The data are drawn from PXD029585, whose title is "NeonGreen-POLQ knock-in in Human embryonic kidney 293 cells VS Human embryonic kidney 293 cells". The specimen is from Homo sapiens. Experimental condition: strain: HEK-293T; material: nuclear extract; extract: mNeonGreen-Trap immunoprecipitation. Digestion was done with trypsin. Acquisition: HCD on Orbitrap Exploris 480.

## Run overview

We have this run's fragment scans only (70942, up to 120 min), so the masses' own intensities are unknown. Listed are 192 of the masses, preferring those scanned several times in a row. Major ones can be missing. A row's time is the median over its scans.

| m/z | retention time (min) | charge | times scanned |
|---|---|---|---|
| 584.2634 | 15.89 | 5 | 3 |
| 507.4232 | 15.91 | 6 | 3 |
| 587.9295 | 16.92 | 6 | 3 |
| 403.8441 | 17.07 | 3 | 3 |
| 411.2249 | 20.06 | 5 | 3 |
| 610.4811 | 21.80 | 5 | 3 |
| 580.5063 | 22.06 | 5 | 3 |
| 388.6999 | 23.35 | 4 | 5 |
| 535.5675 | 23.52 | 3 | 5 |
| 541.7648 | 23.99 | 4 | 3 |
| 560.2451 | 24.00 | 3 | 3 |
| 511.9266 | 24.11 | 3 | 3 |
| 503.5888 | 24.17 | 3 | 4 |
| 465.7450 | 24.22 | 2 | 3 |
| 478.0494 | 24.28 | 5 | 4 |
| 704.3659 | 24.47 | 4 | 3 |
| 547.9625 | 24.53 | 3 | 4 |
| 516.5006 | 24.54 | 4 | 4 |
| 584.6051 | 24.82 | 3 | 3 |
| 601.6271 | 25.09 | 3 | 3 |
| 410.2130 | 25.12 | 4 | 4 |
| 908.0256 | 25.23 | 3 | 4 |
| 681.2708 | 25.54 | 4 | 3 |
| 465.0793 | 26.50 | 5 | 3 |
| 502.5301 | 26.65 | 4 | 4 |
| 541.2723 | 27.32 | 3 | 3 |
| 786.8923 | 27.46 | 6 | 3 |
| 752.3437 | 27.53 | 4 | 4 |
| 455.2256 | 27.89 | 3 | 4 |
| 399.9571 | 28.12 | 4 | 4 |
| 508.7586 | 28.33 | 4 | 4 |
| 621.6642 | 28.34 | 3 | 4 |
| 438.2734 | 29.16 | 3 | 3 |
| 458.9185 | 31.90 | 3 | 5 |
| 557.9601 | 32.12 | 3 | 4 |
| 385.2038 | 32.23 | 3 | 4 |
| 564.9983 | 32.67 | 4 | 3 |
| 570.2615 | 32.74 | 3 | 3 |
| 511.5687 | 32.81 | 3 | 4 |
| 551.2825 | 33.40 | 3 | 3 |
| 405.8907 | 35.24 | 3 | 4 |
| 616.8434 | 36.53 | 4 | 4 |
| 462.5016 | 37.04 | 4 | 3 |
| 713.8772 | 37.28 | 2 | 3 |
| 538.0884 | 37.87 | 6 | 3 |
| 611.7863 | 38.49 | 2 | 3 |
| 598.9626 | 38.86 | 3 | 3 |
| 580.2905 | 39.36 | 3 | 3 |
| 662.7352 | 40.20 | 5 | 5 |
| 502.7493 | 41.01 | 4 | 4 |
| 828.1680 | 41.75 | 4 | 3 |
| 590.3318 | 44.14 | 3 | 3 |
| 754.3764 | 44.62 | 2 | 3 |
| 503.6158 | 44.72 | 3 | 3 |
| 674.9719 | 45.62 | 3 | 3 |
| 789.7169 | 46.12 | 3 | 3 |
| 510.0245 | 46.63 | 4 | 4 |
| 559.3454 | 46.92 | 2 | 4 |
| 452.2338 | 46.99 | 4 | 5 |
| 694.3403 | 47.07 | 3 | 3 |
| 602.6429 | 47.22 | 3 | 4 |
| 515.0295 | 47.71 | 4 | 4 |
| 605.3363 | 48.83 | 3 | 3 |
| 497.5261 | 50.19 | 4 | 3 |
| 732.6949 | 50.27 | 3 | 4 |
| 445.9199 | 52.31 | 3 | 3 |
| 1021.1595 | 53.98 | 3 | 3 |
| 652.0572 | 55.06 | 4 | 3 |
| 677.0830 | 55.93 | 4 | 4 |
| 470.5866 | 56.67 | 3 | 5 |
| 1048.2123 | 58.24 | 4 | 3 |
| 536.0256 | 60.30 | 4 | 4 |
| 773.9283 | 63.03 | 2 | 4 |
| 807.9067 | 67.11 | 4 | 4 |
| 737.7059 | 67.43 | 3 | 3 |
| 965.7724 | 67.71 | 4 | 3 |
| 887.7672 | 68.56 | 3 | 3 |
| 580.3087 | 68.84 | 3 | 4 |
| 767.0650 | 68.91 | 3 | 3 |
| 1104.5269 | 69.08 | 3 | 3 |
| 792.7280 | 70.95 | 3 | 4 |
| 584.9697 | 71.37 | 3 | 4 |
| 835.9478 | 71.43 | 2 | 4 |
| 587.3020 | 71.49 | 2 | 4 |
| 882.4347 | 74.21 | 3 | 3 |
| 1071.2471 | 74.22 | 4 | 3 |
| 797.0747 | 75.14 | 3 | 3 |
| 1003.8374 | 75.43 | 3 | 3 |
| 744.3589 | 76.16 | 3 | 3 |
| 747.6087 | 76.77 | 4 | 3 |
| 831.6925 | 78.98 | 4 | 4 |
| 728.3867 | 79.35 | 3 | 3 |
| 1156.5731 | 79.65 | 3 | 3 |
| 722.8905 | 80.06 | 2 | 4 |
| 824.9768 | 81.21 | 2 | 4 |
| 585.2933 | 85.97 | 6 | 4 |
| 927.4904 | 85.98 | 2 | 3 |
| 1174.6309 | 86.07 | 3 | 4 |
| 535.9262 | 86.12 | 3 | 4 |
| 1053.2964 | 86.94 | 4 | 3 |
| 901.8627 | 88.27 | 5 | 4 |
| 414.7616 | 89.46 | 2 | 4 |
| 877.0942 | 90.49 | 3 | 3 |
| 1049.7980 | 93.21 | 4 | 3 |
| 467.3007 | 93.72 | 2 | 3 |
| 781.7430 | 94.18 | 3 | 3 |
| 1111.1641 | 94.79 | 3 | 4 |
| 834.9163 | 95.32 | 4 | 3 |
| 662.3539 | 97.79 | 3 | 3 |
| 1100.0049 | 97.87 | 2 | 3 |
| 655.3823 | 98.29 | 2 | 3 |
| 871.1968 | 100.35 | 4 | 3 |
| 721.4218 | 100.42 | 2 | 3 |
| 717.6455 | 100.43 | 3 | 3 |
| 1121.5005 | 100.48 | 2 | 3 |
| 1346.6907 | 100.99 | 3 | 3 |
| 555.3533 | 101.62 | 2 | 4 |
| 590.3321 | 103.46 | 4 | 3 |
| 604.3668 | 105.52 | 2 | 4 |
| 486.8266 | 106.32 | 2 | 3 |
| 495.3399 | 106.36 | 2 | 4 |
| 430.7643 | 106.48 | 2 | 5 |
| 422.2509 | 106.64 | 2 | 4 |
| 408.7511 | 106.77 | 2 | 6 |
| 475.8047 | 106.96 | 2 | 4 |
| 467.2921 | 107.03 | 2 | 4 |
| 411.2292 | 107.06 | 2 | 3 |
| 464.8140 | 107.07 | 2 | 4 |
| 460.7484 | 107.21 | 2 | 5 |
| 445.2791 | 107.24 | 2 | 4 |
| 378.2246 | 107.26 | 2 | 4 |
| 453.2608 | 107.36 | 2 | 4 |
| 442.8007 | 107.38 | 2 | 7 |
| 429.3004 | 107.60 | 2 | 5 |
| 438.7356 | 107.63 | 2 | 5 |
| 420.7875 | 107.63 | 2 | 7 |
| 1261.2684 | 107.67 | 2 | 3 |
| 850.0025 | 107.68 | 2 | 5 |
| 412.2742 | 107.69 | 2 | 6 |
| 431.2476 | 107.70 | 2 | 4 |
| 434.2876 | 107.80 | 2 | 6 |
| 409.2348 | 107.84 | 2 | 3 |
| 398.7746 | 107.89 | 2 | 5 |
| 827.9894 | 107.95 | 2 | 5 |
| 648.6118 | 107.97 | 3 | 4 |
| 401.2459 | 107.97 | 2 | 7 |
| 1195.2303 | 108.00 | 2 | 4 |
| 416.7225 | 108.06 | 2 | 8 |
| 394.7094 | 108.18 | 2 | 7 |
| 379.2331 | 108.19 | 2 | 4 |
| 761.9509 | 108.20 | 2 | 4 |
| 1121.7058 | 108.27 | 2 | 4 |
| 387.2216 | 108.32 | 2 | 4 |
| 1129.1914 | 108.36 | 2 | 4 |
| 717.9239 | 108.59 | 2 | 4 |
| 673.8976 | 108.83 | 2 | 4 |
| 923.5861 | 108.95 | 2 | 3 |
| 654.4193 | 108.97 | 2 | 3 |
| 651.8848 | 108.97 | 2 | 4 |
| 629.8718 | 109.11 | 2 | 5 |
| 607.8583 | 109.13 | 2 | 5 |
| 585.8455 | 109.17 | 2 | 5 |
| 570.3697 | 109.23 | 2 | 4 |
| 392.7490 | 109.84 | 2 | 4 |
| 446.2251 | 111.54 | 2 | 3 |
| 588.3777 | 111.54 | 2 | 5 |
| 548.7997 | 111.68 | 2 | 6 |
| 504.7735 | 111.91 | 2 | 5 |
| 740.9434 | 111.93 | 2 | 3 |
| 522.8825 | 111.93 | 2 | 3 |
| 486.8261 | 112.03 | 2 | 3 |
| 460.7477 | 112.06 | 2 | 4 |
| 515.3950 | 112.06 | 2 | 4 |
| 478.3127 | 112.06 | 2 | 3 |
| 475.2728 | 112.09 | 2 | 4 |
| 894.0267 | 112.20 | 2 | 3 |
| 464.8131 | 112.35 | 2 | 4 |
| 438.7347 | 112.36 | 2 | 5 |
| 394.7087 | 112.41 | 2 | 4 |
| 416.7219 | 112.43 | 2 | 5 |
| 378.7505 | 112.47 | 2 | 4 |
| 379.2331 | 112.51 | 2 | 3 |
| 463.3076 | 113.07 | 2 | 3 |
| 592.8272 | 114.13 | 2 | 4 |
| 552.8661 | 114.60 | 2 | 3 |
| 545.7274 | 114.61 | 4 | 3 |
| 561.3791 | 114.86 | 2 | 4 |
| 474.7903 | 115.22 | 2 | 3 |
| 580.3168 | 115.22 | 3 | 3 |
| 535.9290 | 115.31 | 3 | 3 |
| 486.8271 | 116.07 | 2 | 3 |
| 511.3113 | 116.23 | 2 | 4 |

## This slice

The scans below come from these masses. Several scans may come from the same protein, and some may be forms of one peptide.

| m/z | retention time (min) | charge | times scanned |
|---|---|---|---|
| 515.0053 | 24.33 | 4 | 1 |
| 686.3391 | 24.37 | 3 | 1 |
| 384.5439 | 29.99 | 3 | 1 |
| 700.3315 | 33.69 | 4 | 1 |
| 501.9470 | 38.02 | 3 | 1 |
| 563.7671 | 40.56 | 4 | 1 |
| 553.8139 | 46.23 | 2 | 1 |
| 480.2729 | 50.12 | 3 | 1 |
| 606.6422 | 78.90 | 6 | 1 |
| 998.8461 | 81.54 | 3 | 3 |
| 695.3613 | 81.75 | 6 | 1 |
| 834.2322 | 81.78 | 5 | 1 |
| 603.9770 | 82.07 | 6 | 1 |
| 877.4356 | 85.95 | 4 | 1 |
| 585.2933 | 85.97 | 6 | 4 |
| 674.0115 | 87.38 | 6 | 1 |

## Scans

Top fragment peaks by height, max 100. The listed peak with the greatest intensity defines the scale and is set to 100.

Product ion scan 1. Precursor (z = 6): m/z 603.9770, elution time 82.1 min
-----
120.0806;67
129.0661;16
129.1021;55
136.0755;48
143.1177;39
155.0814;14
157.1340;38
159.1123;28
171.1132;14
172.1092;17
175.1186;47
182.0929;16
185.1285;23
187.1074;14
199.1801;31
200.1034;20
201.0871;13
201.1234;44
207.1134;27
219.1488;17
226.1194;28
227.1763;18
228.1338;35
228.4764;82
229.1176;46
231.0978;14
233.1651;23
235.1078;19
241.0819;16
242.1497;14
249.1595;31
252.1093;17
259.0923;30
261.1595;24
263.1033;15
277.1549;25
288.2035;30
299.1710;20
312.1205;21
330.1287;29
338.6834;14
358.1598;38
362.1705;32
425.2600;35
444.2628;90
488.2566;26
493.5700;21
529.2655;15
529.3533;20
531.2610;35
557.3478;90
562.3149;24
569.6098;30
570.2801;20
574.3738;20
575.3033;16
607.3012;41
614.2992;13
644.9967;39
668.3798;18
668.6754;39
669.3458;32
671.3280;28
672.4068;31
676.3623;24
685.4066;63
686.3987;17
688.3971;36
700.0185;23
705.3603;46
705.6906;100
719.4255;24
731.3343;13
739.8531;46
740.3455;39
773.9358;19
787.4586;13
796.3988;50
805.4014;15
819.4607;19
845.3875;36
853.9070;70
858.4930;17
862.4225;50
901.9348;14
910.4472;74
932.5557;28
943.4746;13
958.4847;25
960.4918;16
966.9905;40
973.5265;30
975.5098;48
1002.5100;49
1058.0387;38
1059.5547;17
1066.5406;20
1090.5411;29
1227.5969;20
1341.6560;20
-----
Suggested sequence: KMALIQMGSVEEAVQALIDLHNHDLGENHHLR - 0.99
Source protein: Polypyrimidine tract-binding protein 1 (PTBP1, P26599)
Annotated peaks:
* 143.1177 = internal AV-CO
* 157.1340 = internal AL-CO
* 159.1123 = internal SV-CO
* 171.1132 = internal AV
* 172.1092 = internal QA-CO
* 175.1186 = y1
* 185.1285 = internal AL
* 187.1074 = internal SV
* 199.1801 = internal LI-CO
* 200.1034 = internal QA
* 201.0871 = internal EA
* 201.1234 = internal VE-CO
* 227.1763 = internal LI
* 228.1338 = internal VQ
* 229.1176 = internal VE
* 231.0978 = internal EE-CO
* 241.0819 = internal EE-H2O
* 242.1497 = internal IQ
* 252.1093 = internal HN
* 259.0923 = internal EE
* 288.2035 = y2
* 299.1710 = internal AVQ
* 312.1205 = internal EEA-H2O
* 330.1287 = internal EEA
* 338.6834 = y5 2+
* 358.1598 = internal VEE
* 425.2600 = y3
* 444.2628 = b4
* 488.2566 = y8 2+
* 493.5700 = y12 3+
* 529.3533 = a5
* 531.2610 = y13 3+
* 557.3478 = b5
* 562.3149 = y4
* 569.6098 = y14 3+
* 607.3012 = y15 3+
* 614.2992 = y10 2+
* 644.9967 = y16 3+
* 668.3798 = b6-NH3
* 668.6754 = y17 3+
* 671.3280 = y11 2+
* 676.3623 = y5
* 685.4066 = b6
* 731.3343 = y12-NH3 2+
* 739.8531 = y12 2+
* 796.3988 = y13 2+
* 805.4014 = y6
* 845.3875 = y7-NH3
* 853.9070 = y14 2+
* 862.4225 = y7
* 901.9348 = y15-NH3 2+
* 910.4472 = y15 2+
* 943.4746 = b9-NH3
* 958.4847 = y8-NH3
* 960.4918 = b9
* 966.9905 = y16 2+
* 975.5098 = y8
* 1002.5100 = y17 2+
* 1058.0387 = y18-NH3 2+
* 1059.5547 = b10
* 1066.5406 = y18 2+
* 1090.5411 = y9
* 1227.5969 = y10
* 1341.6560 = y11

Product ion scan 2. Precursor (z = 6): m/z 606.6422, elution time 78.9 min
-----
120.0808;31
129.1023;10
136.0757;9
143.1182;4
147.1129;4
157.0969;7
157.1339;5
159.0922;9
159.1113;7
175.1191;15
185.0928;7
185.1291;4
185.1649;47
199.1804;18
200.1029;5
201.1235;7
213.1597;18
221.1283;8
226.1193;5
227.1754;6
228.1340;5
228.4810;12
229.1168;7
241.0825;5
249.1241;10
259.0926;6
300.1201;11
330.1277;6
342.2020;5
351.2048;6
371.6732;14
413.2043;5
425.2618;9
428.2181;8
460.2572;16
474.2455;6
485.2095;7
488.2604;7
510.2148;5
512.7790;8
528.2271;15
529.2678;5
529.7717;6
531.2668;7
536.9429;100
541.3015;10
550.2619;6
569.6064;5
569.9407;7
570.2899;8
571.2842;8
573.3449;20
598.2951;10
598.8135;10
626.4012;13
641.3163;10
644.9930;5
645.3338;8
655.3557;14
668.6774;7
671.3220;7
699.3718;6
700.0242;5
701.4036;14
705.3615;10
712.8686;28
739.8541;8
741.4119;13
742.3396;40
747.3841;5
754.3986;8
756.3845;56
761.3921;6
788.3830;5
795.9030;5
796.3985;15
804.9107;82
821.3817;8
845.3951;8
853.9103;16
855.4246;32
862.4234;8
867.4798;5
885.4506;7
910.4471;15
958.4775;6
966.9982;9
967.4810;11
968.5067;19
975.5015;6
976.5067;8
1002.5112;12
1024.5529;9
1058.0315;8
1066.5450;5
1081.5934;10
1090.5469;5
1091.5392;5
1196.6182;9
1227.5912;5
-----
Compared with scan 1, this peptide measures about 15.99 Da heavier. Shared peaks include that scan's y14 2+, y14 3+, y15 2+, y16 2+, y16 3+, y17 2+, y17 3+ and y18 2+. Moved by the same mass: that scan's b4 to 460.2572, b5 to 573.3449, b6 to 701.4036.
Suggested sequence: KM(ox)ALIQMGSVEEAVQALIDLHNHDLGENHHLR - 0.99
Source protein: Polypyrimidine tract-binding protein 1 (PTBP1, P26599)
Annotated peaks:
* 175.1191 = y1
* 330.1277 = internal EEA
* 342.2020 = b6-H2O 2+
* 351.2048 = b6 2+
* 425.2618 = y3
* 460.2572 = b4
* 488.2604 = y8 2+
* 529.7717 = b10-NH3 2+
* 531.2668 = y13 3+
* 569.6064 = y14 3+
* 569.9407 = y14 3+ 13C
* 573.3449 = b5
* 644.9930 = y16 3+
* 668.6774 = y17 3+
* 671.3220 = y11 2+
* 701.4036 = b6
* 739.8541 = y12 2+
* 788.3830 = y6-NH3
* 796.3985 = y13 2+
* 845.3951 = y7-NH3
* 853.9103 = y14 2+
* 862.4234 = y7
* 910.4471 = y15 2+
* 958.4775 = b9-H2O
* 966.9982 = y16 2+
* 975.5015 = y8
* 976.5067 = b9
* 1002.5112 = y17 2+
* 1058.0315 = y18-NH3 2+
* 1066.5450 = y18 2+
* 1090.5469 = y9
* 1227.5912 = y10

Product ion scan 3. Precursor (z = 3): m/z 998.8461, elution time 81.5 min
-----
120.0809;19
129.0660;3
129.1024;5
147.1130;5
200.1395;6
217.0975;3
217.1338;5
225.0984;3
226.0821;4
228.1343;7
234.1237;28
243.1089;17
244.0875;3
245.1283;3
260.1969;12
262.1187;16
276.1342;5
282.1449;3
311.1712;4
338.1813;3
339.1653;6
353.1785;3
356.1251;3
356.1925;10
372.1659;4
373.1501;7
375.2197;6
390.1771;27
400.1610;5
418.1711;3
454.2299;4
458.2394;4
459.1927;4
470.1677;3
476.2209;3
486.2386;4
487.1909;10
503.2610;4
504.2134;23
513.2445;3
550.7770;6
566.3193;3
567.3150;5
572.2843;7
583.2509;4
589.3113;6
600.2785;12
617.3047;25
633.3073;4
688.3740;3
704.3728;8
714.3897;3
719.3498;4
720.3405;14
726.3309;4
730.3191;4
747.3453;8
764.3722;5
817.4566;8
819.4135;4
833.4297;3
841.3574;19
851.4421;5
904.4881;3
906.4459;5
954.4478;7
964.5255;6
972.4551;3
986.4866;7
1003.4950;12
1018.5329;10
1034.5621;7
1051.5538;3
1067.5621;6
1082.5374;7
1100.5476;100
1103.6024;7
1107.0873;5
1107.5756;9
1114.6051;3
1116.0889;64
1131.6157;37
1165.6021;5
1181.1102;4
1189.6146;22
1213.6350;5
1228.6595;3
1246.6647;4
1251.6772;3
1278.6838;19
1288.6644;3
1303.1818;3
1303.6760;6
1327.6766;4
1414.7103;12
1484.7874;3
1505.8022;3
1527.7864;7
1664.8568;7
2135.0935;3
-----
Suggested sequence: NFQNIFPPSATLHLSNIPPSVSEEDLK - 0.99
Source protein: Polypyrimidine tract-binding protein 1 (PTBP1, P26599)
Annotated peaks:
* 120.0809 = F immonium
* 129.1024 = y1-H2O
* 147.1130 = y1
* 200.1395 = internal NI-CO
* 217.1338 = internal FP-CO
* 228.1343 = internal NI
* 234.1237 = a2
* 243.1089 = internal QN
* 245.1283 = internal FP
* 260.1969 = y2
* 262.1187 = b2
* 276.1342 = internal FQ
* 282.1449 = internal PPS
* 338.1813 = internal HLS
* 356.1925 = internal QNI
* 372.1659 = b3-H2O
* 373.1501 = b3-NH3
* 375.2197 = y3
* 390.1771 = b3
* 454.2299 = internal PPSAT
* 487.1909 = b4-NH3
* 503.2610 = internal FQNI
* 550.7770 = y10 2+
* 567.3150 = internal PPSATL
* 589.3113 = a5
* 600.2785 = b5-NH3
* 617.3047 = b5
* 633.3073 = y5
* 720.3405 = y6
* 747.3453 = b6-NH3
* 764.3722 = b6
* 819.4135 = y7
* 906.4459 = y8
* 1003.4950 = y9
* 1067.5621 = y20 2+
* 1082.5374 = y10-H2O
* 1100.5476 = y10
* 1107.0873 = y21-H2O 2+
* 1107.5756 = y21-NH3 2+
* 1116.0889 = y21 2+
* 1181.1102 = y22-NH3 2+
* 1189.6146 = y22 2+
* 1213.6350 = y11
* 1303.1818 = y24 2+
* 1303.6760 = y24 2+ 13C
* 1327.6766 = y12
* 1414.7103 = y13
* 1527.7864 = y14
* 1664.8568 = y15

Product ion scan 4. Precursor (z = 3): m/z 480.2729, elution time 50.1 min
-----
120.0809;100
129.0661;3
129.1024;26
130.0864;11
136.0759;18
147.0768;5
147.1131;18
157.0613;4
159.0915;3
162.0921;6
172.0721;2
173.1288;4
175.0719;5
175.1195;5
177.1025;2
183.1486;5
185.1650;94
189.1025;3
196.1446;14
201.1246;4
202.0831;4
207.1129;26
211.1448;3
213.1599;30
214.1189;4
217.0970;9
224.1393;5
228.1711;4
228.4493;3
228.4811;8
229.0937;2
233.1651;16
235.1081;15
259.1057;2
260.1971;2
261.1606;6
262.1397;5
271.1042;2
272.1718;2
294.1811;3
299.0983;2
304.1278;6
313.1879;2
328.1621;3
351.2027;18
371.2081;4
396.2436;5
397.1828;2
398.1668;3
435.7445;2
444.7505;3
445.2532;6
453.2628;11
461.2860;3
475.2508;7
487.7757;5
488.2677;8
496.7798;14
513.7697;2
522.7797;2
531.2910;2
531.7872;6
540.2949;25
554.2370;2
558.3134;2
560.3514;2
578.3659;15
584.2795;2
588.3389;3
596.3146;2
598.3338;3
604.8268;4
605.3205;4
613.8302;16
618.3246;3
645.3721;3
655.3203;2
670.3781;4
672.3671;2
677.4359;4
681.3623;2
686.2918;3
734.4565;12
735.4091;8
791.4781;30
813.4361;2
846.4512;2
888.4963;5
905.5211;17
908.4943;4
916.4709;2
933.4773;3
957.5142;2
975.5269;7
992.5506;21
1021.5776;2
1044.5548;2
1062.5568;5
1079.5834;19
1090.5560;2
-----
Suggested sequence: VLFSSNGGVVKGFK - 0.99
Source protein: Polypyrimidine tract-binding protein 1 (PTBP1, P26599)
Annotated peaks:
* 120.0809 = F immonium
* 129.1024 = y1-H2O
* 130.0864 = y1-NH3
* 147.0768 = internal SS-CO
* 147.1131 = y1
* 157.0613 = internal SS-H2O
* 172.0721 = internal NG
* 175.0719 = internal SS
* 185.1650 = a2
* 202.0831 = internal SN
* 207.1129 = internal FS-CO
* 213.1599 = b2
* 214.1189 = internal GGV
* 217.0970 = internal FS-H2O
* 228.1711 = internal VK
* 229.0937 = internal NGG
* 233.1651 = internal LF-CO
* 235.1081 = internal FS
* 259.1057 = internal SNG
* 261.1606 = internal LF
* 294.1811 = y2
* 313.1879 = internal GGVV
* 328.1621 = internal NGGV
* 351.2027 = y3
* 396.2436 = y8 2+
* 444.7505 = y9-NH3 2+
* 453.2628 = y9 2+
* 461.2860 = y4-H2O
* 487.7757 = y10-H2O 2+
* 488.2677 = y10-NH3 2+
* 496.7798 = y10 2+
* 531.2910 = y11-H2O 2+
* 531.7872 = y11-NH3 2+
* 540.2949 = y11 2+
* 578.3659 = y5
* 604.8268 = y12-H2O 2+
* 605.3205 = y12-NH3 2+
* 613.8302 = y12 2+
* 670.3781 = y13 2+
* 677.4359 = y6
* 734.4565 = y7
* 791.4781 = y8
* 888.4963 = y9-NH3
* 905.5211 = y9
* 975.5269 = y10-NH3
* 992.5506 = y10
* 1062.5568 = y11-NH3
* 1079.5834 = y11
Likely interfering peptide: HFALDAAATVAAQR, charge 3, m/z 481.26; its peaks: y1 175.1195, y4 445.2532, b5 584.2795, y6 645.3721, b6 655.3203

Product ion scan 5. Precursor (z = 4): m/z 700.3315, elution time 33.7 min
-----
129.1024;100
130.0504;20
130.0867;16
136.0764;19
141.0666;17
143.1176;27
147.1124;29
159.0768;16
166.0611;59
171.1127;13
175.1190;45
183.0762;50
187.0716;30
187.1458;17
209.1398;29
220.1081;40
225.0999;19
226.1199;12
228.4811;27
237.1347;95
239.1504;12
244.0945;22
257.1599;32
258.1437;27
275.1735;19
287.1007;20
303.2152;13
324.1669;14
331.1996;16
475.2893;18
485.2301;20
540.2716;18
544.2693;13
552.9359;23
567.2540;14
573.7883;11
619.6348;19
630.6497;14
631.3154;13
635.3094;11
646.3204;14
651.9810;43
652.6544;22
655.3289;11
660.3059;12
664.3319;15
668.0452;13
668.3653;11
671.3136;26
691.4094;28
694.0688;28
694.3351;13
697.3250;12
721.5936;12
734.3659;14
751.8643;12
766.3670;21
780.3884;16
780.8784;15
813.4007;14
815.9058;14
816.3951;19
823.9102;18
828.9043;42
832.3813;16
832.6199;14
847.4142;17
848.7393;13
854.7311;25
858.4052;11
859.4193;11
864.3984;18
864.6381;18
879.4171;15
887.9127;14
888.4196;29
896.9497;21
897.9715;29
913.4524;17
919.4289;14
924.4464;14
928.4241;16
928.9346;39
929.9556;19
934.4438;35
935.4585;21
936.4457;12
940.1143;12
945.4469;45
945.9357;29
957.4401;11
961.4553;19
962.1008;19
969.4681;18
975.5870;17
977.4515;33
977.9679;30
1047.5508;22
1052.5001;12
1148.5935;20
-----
Suggested sequence: VHSGADKTLDSSAEDHTLSEQDSIQK - 0.99
Source protein: Myoneurin (MYNN, Q9NPC7)
Annotated peaks:
* 129.1024 = y1-H2O
* 130.0867 = y1-NH3
* 147.1124 = y1
* 209.1398 = a2
* 237.1347 = b2
* 257.1599 = y2-H2O
* 258.1437 = y2-NH3
* 275.1735 = y2
* 324.1669 = b3
* 475.2893 = y4
* 567.2540 = b6
* 635.3094 = b13 2+
* 847.4142 = y7
* 854.7311 = y24 3+
* 887.9127 = y16 2+
* 934.4438 = y8
* 1047.5508 = y9
* 1052.5001 = y19 2+
* 1148.5935 = y10

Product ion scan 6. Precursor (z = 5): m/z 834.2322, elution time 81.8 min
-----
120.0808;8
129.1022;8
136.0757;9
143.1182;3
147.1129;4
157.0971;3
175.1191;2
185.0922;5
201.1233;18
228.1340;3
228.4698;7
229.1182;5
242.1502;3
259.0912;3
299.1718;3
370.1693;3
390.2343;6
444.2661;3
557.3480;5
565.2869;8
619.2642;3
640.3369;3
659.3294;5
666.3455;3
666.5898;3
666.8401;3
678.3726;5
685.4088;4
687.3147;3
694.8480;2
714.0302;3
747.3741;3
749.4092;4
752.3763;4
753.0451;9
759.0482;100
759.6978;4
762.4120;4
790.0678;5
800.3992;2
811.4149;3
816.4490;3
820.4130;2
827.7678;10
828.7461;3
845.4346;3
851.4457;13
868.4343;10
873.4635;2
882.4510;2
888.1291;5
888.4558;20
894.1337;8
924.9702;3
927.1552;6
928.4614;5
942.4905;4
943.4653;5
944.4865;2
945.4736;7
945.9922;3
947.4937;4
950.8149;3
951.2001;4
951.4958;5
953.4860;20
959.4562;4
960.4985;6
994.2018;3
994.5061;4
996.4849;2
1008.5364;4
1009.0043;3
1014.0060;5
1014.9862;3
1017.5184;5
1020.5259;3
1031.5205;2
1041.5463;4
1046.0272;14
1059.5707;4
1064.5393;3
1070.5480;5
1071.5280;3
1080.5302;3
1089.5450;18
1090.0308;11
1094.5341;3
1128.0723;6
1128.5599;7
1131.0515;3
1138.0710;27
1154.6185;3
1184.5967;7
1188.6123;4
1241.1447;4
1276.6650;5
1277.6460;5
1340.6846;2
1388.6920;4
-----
Compared with scan 1, the neutral mass is about 548.31 Da heavier. The peaks in common include scan 1's b4, b5, b6, b9 and b10. Shifted by that mass, divided by the ion's charge: scan 1's y8 2+ to 762.4120 (y13 2+ here), y10 2+ to 888.4558 (y15 2+ here), y11 2+ to 945.4736 (y16 2+ here), y12 2+ to 1014.0060 (y17 2+ here), y13 2+ to 1070.5480 (y18 2+ here).
Suggested sequence: KMALIQMGSVEEAVQALIDLHNHDLGENHHLRVSFSK - 0.99
Source protein: Polypyrimidine tract-binding protein 1 (PTBP1, P26599)
Annotated peaks:
* 120.0808 = F immonium
* 129.1022 = y1-H2O
* 147.1129 = y1
* 299.1718 = internal AVQ
* 444.2661 = b4
* 557.3480 = b5
* 659.3294 = b12 2+
* 685.4088 = b6
* 694.8480 = b13 2+
* 714.0302 = y18 3+
* 752.3763 = y19 3+
* 762.4120 = y13 2+
* 790.0678 = y20 3+
* 811.4149 = y14-NH3 2+
* 816.4490 = b7
* 827.7678 = y21 3+
* 851.4457 = y22 3+
* 873.4635 = b8
* 888.4558 = y15 2+
* 894.1337 = y23 3+
* 927.1552 = y24 3+
* 942.4905 = b9-H2O
* 943.4653 = b9-NH3
* 945.4736 = y16 2+
* 960.4985 = b9
* 1014.0060 = y17 2+
* 1041.5463 = b10-H2O
* 1059.5707 = b10
* 1070.5480 = y18 2+
* 1128.0723 = y19 2+
* 1184.5967 = y20 2+
* 1188.6123 = b11
* 1241.1447 = y21 2+
* 1276.6650 = y22 2+
* 1340.6846 = y23 2+
* 1388.6920 = b13

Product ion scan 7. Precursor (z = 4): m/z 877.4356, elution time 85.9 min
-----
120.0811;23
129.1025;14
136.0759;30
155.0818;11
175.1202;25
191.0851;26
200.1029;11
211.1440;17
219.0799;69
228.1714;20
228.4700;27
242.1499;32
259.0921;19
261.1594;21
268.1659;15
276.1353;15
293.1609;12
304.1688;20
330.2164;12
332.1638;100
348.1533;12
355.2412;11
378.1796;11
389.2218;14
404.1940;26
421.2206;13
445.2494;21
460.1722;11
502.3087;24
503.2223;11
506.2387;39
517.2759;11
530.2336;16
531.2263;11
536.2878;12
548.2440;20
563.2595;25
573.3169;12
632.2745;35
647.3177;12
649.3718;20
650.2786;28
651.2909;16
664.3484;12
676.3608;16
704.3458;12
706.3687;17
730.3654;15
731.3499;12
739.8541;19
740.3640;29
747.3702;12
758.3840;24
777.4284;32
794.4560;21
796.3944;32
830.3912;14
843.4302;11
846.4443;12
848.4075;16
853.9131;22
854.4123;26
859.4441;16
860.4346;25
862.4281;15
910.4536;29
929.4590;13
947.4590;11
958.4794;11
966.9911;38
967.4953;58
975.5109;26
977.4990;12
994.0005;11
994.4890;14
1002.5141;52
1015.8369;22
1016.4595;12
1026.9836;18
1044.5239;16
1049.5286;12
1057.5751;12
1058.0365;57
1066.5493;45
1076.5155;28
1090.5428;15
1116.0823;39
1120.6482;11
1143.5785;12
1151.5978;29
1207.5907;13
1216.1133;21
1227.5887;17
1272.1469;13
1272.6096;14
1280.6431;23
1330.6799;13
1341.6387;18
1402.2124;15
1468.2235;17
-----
Against scan 2, this peptide measures about 128.10 Da lighter. Recurring here: that scan's y10, y12 2+, y13 2+, y14 2+, y15 2+, y16 2+, y17 2+ and y18 2+. Shifted by that mass: that scan's b4 to 332.1638 (b3 here), b5 to 445.2494 (b4 here), b6 to 573.3169 (b5 here), b9 to 848.4075 (b8 here).
Suggested sequence: M(ox)ALIQMGSVEEAVQALIDLHNHDLGENHHLR - 0.99
Source protein: Polypyrimidine tract-binding protein 1 (PTBP1, P26599)
Annotated peaks:
* 155.0818 = b2-CH4SO
* 175.1202 = y1
* 191.0851 = a2
* 200.1029 = internal QA
* 219.0799 = b2
* 242.1499 = internal IQ
* 259.0921 = internal EE
* 268.1659 = b3-CH4SO
* 304.1688 = a3
* 332.1638 = b3
* 445.2494 = b4
* 573.3169 = b5
* 676.3608 = y5
* 704.3458 = b6
* 731.3499 = y12-NH3 2+
* 739.8541 = y12 2+
* 796.3944 = y13 2+
* 830.3912 = b8-H2O
* 848.4075 = b8
* 853.9131 = y14 2+
* 854.4123 = y14 2+ 13C
* 862.4281 = y7
* 910.4536 = y15 2+
* 929.4590 = b9-H2O
* 947.4590 = b9
* 958.4794 = y8-NH3
* 966.9911 = y16 2+
* 967.4953 = y16 2+ 13C
* 975.5109 = y8
* 994.0005 = y17-NH3 2+
* 1002.5141 = y17 2+
* 1058.0365 = y18-NH3 2+
* 1066.5493 = y18 2+
* 1076.5155 = b10
* 1090.5428 = y9
* 1116.0823 = y19 2+
* 1151.5978 = y20 2+
* 1207.5907 = y21-NH3 2+
* 1216.1133 = y21 2+
* 1227.5887 = y10
* 1272.1469 = y22-NH3 2+
* 1280.6431 = y22 2+
* 1341.6387 = y11
* 1402.2124 = y25 2+

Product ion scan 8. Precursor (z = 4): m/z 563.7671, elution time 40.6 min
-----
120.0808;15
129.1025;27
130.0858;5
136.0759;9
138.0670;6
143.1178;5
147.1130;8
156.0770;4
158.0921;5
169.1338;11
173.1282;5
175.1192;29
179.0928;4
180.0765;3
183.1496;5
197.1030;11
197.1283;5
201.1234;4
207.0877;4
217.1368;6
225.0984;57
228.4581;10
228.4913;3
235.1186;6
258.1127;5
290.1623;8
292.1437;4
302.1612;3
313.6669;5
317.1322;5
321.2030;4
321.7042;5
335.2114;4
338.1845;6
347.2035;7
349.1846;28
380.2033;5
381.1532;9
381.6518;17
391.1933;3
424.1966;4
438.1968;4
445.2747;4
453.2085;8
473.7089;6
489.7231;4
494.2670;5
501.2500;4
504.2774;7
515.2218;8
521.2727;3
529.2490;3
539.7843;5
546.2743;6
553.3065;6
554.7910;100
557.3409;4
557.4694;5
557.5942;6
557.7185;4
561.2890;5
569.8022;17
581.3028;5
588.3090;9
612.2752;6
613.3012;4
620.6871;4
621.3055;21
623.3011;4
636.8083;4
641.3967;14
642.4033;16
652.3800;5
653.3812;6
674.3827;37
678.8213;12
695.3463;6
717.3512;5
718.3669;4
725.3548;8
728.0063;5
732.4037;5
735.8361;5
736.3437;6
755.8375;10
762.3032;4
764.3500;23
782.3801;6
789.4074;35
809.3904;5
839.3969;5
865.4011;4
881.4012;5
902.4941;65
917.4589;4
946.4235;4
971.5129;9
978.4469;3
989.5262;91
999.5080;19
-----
Suggested sequence: AGDRDPLGNDCPEQDRLPQR - 0.99
Source protein: UbiA prenyltransferase domain-containing protein 1 (UBIAD1, Q9Y5Z9)
Annotated peaks:
* 158.0921 = y1-NH3
* 175.1192 = y1
* 258.1127 = b5 2+
* 335.2114 = y5 2+
* 380.2033 = y9 3+
* 515.2218 = b5
* 521.2727 = y8 2+
* 561.2890 = y9-NH3 2+
* 569.8022 = y9 2+
* 612.2752 = b6
* 621.3055 = y10 2+
* 652.3800 = y5-NH3
* 678.8213 = y11 2+
* 725.3548 = b7
* 735.8361 = y12 2+
* 736.3437 = y12 2+ 13C
* 755.8375 = y13-NH3 2+
* 764.3500 = y13 2+
* 782.3801 = b8
Likely interfering peptide: HSIDGILSER, charge 2, m/z 563.80; its peaks: b2 225.0984, b3 338.1845, y3 391.1933, b4 453.2085, y4 504.2774, y6 674.3827, y7 789.4074, y8 902.4941, y9 989.5262

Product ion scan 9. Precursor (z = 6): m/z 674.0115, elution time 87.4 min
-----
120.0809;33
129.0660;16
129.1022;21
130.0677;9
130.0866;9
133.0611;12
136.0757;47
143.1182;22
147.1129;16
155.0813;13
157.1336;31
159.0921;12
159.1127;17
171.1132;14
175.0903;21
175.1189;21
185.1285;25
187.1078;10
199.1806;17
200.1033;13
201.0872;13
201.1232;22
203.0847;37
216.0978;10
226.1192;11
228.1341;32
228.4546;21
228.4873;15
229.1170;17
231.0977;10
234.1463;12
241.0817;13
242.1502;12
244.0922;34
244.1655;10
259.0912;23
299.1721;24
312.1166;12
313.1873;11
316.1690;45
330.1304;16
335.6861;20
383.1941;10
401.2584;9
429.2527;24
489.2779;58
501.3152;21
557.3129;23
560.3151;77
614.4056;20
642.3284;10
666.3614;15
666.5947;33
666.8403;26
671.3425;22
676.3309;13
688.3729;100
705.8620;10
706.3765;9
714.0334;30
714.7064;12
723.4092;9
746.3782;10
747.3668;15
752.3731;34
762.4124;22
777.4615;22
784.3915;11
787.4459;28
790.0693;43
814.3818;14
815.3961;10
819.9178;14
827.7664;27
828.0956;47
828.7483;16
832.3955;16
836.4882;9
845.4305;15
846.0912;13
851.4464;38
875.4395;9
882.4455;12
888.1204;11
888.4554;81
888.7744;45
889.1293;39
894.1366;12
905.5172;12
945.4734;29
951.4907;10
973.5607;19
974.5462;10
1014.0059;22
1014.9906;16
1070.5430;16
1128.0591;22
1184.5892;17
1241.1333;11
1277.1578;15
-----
Against scan 6, this peptide measures about 128.10 Da lighter. The peaks in common include scan 6's y19 2+, y19 3+, y20 2+, y20 3+, y21 2+, y21 3+, y22 3+ and y23 3+. Moved by the same mass: that scan's b4 to 316.1690 (b3 here), b5 to 429.2527 (b4 here), b6 to 557.3129 (b5 here), b9 to 832.3955 (b8 here).
Suggested sequence: MALIQMGSVEEAVQALIDLHNHDLGENHHLRVSFSK - 0.99
Source protein: Polypyrimidine tract-binding protein 1 (PTBP1, P26599)
Annotated peaks:
* 120.0809 = F immonium
* 129.1022 = y1-H2O
* 130.0866 = y1-NH3
* 147.1129 = y1
* 175.0903 = a2
* 203.0847 = b2
* 234.1463 = y2
* 299.1721 = internal AVQ
* 312.1166 = internal EEA-H2O
* 313.1873 = internal QAL
* 316.1690 = b3
* 330.1304 = internal EEA
* 401.2584 = a4
* 429.2527 = b4
* 557.3129 = b5
* 676.3309 = y17 3+
* 705.8620 = y12 2+
* 706.3765 = y6-NH3
* 714.0334 = y18 3+
* 723.4092 = y6
* 752.3731 = y19 3+
* 762.4124 = y13 2+
* 790.0693 = y20 3+
* 814.3818 = b8-H2O
* 819.9178 = y14 2+
* 827.7664 = y21 3+
* 828.0956 = y21 3+ 13C
* 832.3955 = b8
* 836.4882 = y7
* 851.4464 = y22 3+
* 888.4554 = y15 2+
* 894.1366 = y23 3+
* 945.4734 = y16 2+
* 973.5607 = y8
* 1014.0059 = y17 2+
* 1070.5430 = y18 2+
* 1128.0591 = y19 2+
* 1184.5892 = y20 2+
* 1241.1333 = y21 2+

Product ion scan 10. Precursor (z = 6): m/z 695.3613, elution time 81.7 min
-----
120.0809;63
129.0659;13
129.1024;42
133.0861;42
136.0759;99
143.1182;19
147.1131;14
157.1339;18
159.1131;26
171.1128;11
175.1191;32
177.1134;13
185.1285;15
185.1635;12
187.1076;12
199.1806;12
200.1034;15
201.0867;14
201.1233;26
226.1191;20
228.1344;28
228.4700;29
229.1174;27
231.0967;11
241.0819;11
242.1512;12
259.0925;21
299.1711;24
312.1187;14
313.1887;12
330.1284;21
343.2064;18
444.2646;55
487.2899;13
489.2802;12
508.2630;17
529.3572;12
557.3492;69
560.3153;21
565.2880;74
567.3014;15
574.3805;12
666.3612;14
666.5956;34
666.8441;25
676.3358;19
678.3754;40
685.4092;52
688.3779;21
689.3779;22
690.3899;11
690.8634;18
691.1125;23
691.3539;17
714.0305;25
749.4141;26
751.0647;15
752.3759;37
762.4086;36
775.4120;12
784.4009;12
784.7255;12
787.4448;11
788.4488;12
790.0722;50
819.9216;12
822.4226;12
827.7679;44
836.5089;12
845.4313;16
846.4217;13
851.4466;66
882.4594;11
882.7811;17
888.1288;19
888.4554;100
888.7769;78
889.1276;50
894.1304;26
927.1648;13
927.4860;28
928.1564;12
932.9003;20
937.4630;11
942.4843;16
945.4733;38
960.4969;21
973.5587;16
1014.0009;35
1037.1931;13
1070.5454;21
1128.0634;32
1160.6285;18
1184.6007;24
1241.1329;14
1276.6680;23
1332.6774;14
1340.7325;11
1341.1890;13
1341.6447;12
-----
The same neutral mass as scan 6, at another charge and at about the same time. The peaks in common include scan 6's y20 2+, y20 3+, y21 2+, y21 3+, y22 2+, y22 3+, y23 3+ and y24 3+.
Suggested sequence: KMALIQMGSVEEAVQALIDLHNHDLGENHHLRVSFSK - 0.99
Source protein: Polypyrimidine tract-binding protein 1 (PTBP1, P26599)
Annotated peaks:
* 120.0809 = F immonium
* 129.1024 = y1-H2O
* 147.1131 = y1
* 299.1711 = internal AVQ
* 312.1187 = internal EEA-H2O
* 313.1887 = internal QAL
* 330.1284 = internal EEA
* 343.2064 = b6 2+
* 444.2646 = b4
* 487.2899 = y8 2+
* 529.3572 = a5
* 557.3492 = b5
* 676.3358 = y17 3+
* 685.4092 = b6
* 714.0305 = y18 3+
* 752.3759 = y19 3+
* 762.4086 = y13 2+
* 790.0722 = y20 3+
* 819.9216 = y14 2+
* 827.7679 = y21 3+
* 836.5089 = y7
* 851.4466 = y22 3+
* 888.4554 = y15 2+
* 894.1304 = y23 3+
* 927.1648 = y24 3+
* 942.4843 = b9-H2O
* 945.4733 = y16 2+
* 960.4969 = b9
* 973.5587 = y8
* 1014.0009 = y17 2+
* 1070.5454 = y18 2+
* 1128.0634 = y19 2+
* 1184.6007 = y20 2+
* 1241.1329 = y21 2+
* 1276.6680 = y22 2+

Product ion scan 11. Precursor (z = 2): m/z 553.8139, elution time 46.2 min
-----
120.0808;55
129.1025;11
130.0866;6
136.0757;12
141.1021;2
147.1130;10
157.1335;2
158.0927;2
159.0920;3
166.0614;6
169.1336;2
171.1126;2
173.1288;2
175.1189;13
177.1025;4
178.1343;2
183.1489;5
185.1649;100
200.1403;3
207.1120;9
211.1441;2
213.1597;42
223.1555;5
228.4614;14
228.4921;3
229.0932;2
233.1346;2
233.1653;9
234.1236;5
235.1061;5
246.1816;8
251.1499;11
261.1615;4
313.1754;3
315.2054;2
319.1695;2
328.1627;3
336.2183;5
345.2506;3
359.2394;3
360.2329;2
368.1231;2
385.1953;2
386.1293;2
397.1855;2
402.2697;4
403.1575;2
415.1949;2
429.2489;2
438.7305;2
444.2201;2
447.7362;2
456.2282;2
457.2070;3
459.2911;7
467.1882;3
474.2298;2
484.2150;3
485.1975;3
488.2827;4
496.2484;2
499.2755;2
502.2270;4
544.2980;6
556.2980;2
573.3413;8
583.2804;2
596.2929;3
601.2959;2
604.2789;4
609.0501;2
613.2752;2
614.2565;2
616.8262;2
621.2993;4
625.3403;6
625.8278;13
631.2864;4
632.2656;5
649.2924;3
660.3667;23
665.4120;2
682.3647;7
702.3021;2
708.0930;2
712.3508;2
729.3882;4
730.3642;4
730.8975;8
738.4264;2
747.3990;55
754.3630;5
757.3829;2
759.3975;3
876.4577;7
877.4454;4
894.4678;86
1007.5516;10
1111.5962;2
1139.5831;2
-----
Compared with scan 4, this peptide measures about 332.18 Da lighter. Recurring here: scan 4's b2 and y1. Moved by the same mass: scan 4's y5 to 246.1816 (y2 here), y6 to 345.2506 (y3 here), y7 to 402.2697 (y4 here), y8 to 459.2911 (y5 here), y9 to 573.3413 (y6 here).
Suggested sequence: VLFSSNGGVVK - 0.99
Source protein: Polypyrimidine tract-binding protein 1 (PTBP1, P26599)
Annotated peaks:
* 120.0808 = F immonium
* 129.1025 = y1-H2O
* 130.0866 = y1-NH3
* 147.1130 = y1
* 185.1649 = a2
* 207.1120 = internal FS-CO
* 213.1597 = b2
* 229.0932 = internal NGG
* 233.1653 = internal LF-CO
* 235.1061 = internal FS
* 246.1816 = y2
* 261.1615 = internal LF
* 328.1627 = internal NGGV
* 345.2506 = y3
* 360.2329 = b3
* 402.2697 = y4
* 429.2489 = b4-H2O
* 438.7305 = y9-H2O 2+
* 447.7362 = y9 2+
* 459.2911 = y5
* 573.3413 = y6
* 660.3667 = y7
* 729.3882 = y8-H2O
* 730.3642 = y8-NH3
* 747.3990 = y8
* 876.4577 = y9-H2O
* 877.4454 = y9-NH3
* 894.4678 = y9
* 1007.5516 = y10

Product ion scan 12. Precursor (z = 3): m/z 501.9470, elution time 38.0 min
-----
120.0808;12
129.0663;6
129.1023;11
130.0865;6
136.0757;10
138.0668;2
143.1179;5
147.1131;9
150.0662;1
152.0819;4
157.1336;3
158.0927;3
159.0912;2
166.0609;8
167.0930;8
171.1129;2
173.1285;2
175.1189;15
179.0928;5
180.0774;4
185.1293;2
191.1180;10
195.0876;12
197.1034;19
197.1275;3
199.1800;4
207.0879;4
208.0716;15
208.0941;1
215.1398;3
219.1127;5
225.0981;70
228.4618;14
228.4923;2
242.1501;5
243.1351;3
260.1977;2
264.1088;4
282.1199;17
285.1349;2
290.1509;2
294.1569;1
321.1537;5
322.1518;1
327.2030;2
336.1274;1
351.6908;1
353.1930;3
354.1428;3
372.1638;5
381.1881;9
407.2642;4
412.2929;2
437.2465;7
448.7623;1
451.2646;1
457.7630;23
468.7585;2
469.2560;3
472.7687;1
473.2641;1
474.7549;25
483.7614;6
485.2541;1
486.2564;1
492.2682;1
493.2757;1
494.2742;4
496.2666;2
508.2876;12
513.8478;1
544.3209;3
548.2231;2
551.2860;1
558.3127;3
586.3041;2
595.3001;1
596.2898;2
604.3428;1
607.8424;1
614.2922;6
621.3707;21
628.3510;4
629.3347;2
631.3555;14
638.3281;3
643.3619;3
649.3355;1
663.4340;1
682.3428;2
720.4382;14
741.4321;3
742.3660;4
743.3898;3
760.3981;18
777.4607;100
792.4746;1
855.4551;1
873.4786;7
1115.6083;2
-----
Suggested sequence: AFAVSSSLITHSRK - 0.90
Source protein: Myoneurin (MYNN, Q9NPC7)
Annotated peaks:
* 120.0808 = F immonium
* 129.1023 = y1-H2O
* 130.0865 = y1-NH3
* 147.1131 = y1
* 191.1180 = a2
* 219.1127 = b2
* 290.1509 = b3
* 496.2666 = prec-NH3 3+
* 558.3127 = y10 2+
* 607.8424 = y11 2+
* 628.3510 = y5
* 643.3619 = y12 2+
* 741.4321 = y6
* 1115.6083 = y10

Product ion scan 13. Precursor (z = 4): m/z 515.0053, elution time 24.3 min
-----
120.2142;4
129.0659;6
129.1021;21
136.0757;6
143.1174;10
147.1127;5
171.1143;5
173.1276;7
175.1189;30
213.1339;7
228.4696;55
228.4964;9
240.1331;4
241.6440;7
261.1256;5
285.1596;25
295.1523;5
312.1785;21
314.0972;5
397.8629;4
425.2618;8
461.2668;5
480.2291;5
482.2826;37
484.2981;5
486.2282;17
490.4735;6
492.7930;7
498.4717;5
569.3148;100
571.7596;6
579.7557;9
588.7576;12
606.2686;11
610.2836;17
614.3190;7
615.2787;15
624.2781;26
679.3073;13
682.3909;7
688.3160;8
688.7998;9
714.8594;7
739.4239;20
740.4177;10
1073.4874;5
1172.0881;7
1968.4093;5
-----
Suggested sequence: REAEKSEDSSGAAGLSGLHR - 0.99
Source protein: Protein polybromo-1 (PBRM1, Q86U86)
Annotated peaks:
* 129.0659 = internal GA
* 143.1174 = internal GL-CO
* 171.1143 = internal GL
* 175.1189 = y1
* 213.1339 = y3 2+
* 241.6440 = y4 2+
* 285.1596 = y5 2+
* 295.1523 = y2-NH3
* 312.1785 = y2
* 425.2618 = y3
* 482.2826 = y4
* 486.2282 = b4
* 569.3148 = y5
* 579.7557 = b11-H2O 2+
* 588.7576 = b11 2+
* 614.3190 = b5
* 615.2787 = b12-H2O 2+
* 624.2781 = b12 2+
* 679.3073 = b14-H2O 2+
* 682.3909 = y6
* 688.3160 = b14 2+
* 739.4239 = y7

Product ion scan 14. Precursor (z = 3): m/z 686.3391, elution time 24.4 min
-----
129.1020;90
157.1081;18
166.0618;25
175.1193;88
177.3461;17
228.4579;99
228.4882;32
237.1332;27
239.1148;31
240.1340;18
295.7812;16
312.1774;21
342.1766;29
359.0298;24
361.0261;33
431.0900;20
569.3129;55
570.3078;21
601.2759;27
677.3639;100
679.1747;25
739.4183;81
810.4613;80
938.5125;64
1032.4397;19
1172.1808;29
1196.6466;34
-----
Same neutral mass as scan 13, at another charge and at about the same time. Shared peaks include that scan's y1, y2, y5 and y7.
Suggested sequence: REAEKSEDSSGAAGLSGLHR - 0.90
Source protein: Protein polybromo-1 (PBRM1, Q86U86)
Annotated peaks:
* 157.1081 = y1-H2O
* 175.1193 = y1
* 312.1774 = y2
* 342.1766 = b6-H2O 2+
* 569.3129 = y5
* 739.4183 = y7
* 810.4613 = y8
* 938.5125 = y10

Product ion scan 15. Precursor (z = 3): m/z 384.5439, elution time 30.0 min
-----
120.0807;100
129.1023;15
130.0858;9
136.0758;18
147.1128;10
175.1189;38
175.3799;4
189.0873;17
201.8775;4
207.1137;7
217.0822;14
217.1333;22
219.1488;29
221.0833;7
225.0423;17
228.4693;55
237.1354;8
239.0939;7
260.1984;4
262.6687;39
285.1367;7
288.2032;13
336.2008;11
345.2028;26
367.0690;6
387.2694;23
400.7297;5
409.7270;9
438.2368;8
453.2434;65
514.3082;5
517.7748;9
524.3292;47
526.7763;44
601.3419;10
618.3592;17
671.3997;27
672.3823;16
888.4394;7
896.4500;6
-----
Suggested sequence: VFSEASSLRR - 0.99
Source protein: Myoneurin (MYNN, Q9NPC7)
Annotated peaks:
* 120.0807 = F immonium
* 175.1189 = y1
* 189.0873 = internal SE-CO
* 217.0822 = internal SE
* 219.1488 = a2
* 336.2008 = y6-H2O 2+
* 345.2028 = y6 2+
* 409.7270 = y7 2+
* 453.2434 = y8 2+
* 514.3082 = y4-NH3
* 517.7748 = y9-H2O 2+
* 526.7763 = y9 2+
* 601.3419 = y5-NH3
* 671.3997 = y6-H2O
* 672.3823 = y6-NH3

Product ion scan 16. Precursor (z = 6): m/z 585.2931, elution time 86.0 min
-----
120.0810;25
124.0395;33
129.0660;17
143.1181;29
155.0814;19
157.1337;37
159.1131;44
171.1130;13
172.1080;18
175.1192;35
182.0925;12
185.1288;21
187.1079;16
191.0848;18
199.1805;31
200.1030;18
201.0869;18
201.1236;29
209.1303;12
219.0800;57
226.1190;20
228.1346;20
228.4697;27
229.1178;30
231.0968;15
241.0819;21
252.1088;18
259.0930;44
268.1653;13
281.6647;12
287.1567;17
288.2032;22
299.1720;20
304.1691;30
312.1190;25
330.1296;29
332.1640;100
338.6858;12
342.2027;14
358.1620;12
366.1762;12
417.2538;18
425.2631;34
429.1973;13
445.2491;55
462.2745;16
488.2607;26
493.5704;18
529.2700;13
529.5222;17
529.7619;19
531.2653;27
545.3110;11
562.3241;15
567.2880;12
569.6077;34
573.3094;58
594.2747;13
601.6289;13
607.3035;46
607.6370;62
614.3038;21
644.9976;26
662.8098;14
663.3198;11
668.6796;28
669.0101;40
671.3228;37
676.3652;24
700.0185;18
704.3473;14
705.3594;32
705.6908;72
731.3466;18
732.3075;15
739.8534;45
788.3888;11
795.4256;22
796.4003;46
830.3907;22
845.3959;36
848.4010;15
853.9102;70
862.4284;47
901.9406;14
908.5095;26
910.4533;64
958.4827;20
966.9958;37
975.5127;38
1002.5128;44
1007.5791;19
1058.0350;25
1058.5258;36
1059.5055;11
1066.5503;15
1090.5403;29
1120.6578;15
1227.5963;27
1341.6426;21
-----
Same neutral mass as scan 7, in a different charge state and at about the same time. Recurring here: that scan's y11, y12 2+, y13 2+, y14 2+, y15 2+, y16 2+, y17 2+ and y18 2+.
Suggested sequence: M(ox)ALIQMGSVEEAVQALIDLHNHDLGENHHLR - 0.99
Source protein: Polypyrimidine tract-binding protein 1 (PTBP1, P26599)
Annotated peaks:
* 143.1181 = internal AV-CO
* 155.0814 = b2-CH4SO
* 157.1337 = internal AL-CO
* 159.1131 = internal SV-CO
* 171.1130 = internal AV
* 172.1080 = internal QA-CO
* 175.1192 = y1
* 185.1288 = internal AL
* 187.1079 = internal SV
* 191.0848 = a2
* 200.1030 = internal QA
* 201.0869 = internal EA
* 201.1236 = internal VE-CO
* 219.0800 = b2
* 228.1346 = internal VQ
* 229.1178 = internal VE
* 231.0968 = internal EE-CO
* 241.0819 = internal EE-H2O
* 252.1088 = internal HN
* 259.0930 = internal EE
* 268.1653 = b3-CH4SO
* 281.6647 = y4 2+
* 288.2032 = y2
* 299.1720 = internal AVQ
* 304.1691 = a3
* 312.1190 = internal EEA-H2O
* 330.1296 = internal EEA
* 332.1640 = b3
* 338.6858 = y5 2+
* 342.2027 = internal LID
* 358.1620 = internal VEE
* 366.1762 = internal DLH
* 417.2538 = a4
* 425.2631 = y3
* 429.1973 = internal VEEA
* 445.2491 = b4
* 488.2607 = y8 2+
* 493.5704 = y12 3+
* 531.2653 = y13 3+
* 545.3110 = a5
* 562.3241 = y4
* 569.6077 = y14 3+
* 573.3094 = b5
* 607.3035 = y15 3+
* 607.6370 = y15 3+ 13C
* 614.3038 = y10 2+
* 644.9976 = y16 3+
* 662.8098 = y11-NH3 2+
* 668.6796 = y17 3+
* 669.0101 = y17 3+ 13C
* 671.3228 = y11 2+
* 676.3652 = y5
* 704.3473 = b6
* 731.3466 = y12-NH3 2+
* 739.8534 = y12 2+
* 796.4003 = y13 2+
* 830.3907 = b8-H2O
* 845.3959 = y7-NH3
* 848.4010 = b8
* 853.9102 = y14 2+
* 862.4284 = y7
* 901.9406 = y15-NH3 2+
* 910.4533 = y15 2+
* 958.4827 = y8-NH3
* 966.9958 = y16 2+
* 975.5127 = y8
* 1002.5128 = y17 2+
* 1058.0350 = y18-NH3 2+
* 1066.5503 = y18 2+
* 1090.5403 = y9
* 1227.5963 = y10
* 1341.6426 = y11
Likely interfering peptide: GM(ox)GGAFVLVLYDEIKK, charge 3, m/z 585.98; its peaks: y6 795.4256, y7 908.5095, y8 1007.5791, y9 1120.6578

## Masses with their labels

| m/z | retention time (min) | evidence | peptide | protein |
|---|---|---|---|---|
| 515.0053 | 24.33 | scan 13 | REAEKSEDSSGAAGLSGLHR | PBRM1 |
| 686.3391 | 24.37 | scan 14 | REAEKSEDSSGAAGLSGLHR | PBRM1 |
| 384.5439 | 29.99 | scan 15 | VFSEASSLRR | MYNN |
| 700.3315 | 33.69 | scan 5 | VHSGADKTLDSSAEDHTLSEQDSIQK | MYNN |
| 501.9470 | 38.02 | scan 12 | AFAVSSSLITHSRK | MYNN |
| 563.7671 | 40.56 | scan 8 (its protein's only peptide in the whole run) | AGDRDPLGNDCPEQDRLPQR | UBIAD1 (rests on one peptide) |
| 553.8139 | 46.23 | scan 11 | VLFSSNGGVVK | PTBP1 |
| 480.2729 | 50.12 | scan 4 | VLFSSNGGVVKGFK | PTBP1 |
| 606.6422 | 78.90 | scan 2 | KM(ox)ALIQMGSVEEAVQALIDLHNHDLGENHHLR | PTBP1 |
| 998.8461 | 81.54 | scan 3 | NFQNIFPPSATLHLSNIPPSVSEEDLK | PTBP1 |
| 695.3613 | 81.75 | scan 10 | KMALIQMGSVEEAVQALIDLHNHDLGENHHLRVSFSK | PTBP1 |
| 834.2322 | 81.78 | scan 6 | KMALIQMGSVEEAVQALIDLHNHDLGENHHLRVSFSK | PTBP1 |
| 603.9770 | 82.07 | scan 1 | KMALIQMGSVEEAVQALIDLHNHDLGENHHLR | PTBP1 |
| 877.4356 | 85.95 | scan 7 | M(ox)ALIQMGSVEEAVQALIDLHNHDLGENHHLR | PTBP1 |
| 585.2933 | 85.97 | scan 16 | M(ox)ALIQMGSVEEAVQALIDLHNHDLGENHHLR | PTBP1 |
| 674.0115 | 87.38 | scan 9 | MALIQMGSVEEAVQALIDLHNHDLGENHHLRVSFSK | PTBP1 |

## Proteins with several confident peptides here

- Scans 1, 2, 3, 4, 6, 7, 9, 10, 11 and 16: 7 peptides of Polypyrimidine tract-binding protein 1 (PTBP1, P26599). These scans cover residues 471-511 and 518-554 of its 557 residues.
- Scans 5, 12 and 15: 3 peptides of Myoneurin (MYNN, Q9NPC7). These scans cover residues 310-319, 451-464 and 521-546 of its 610 residues.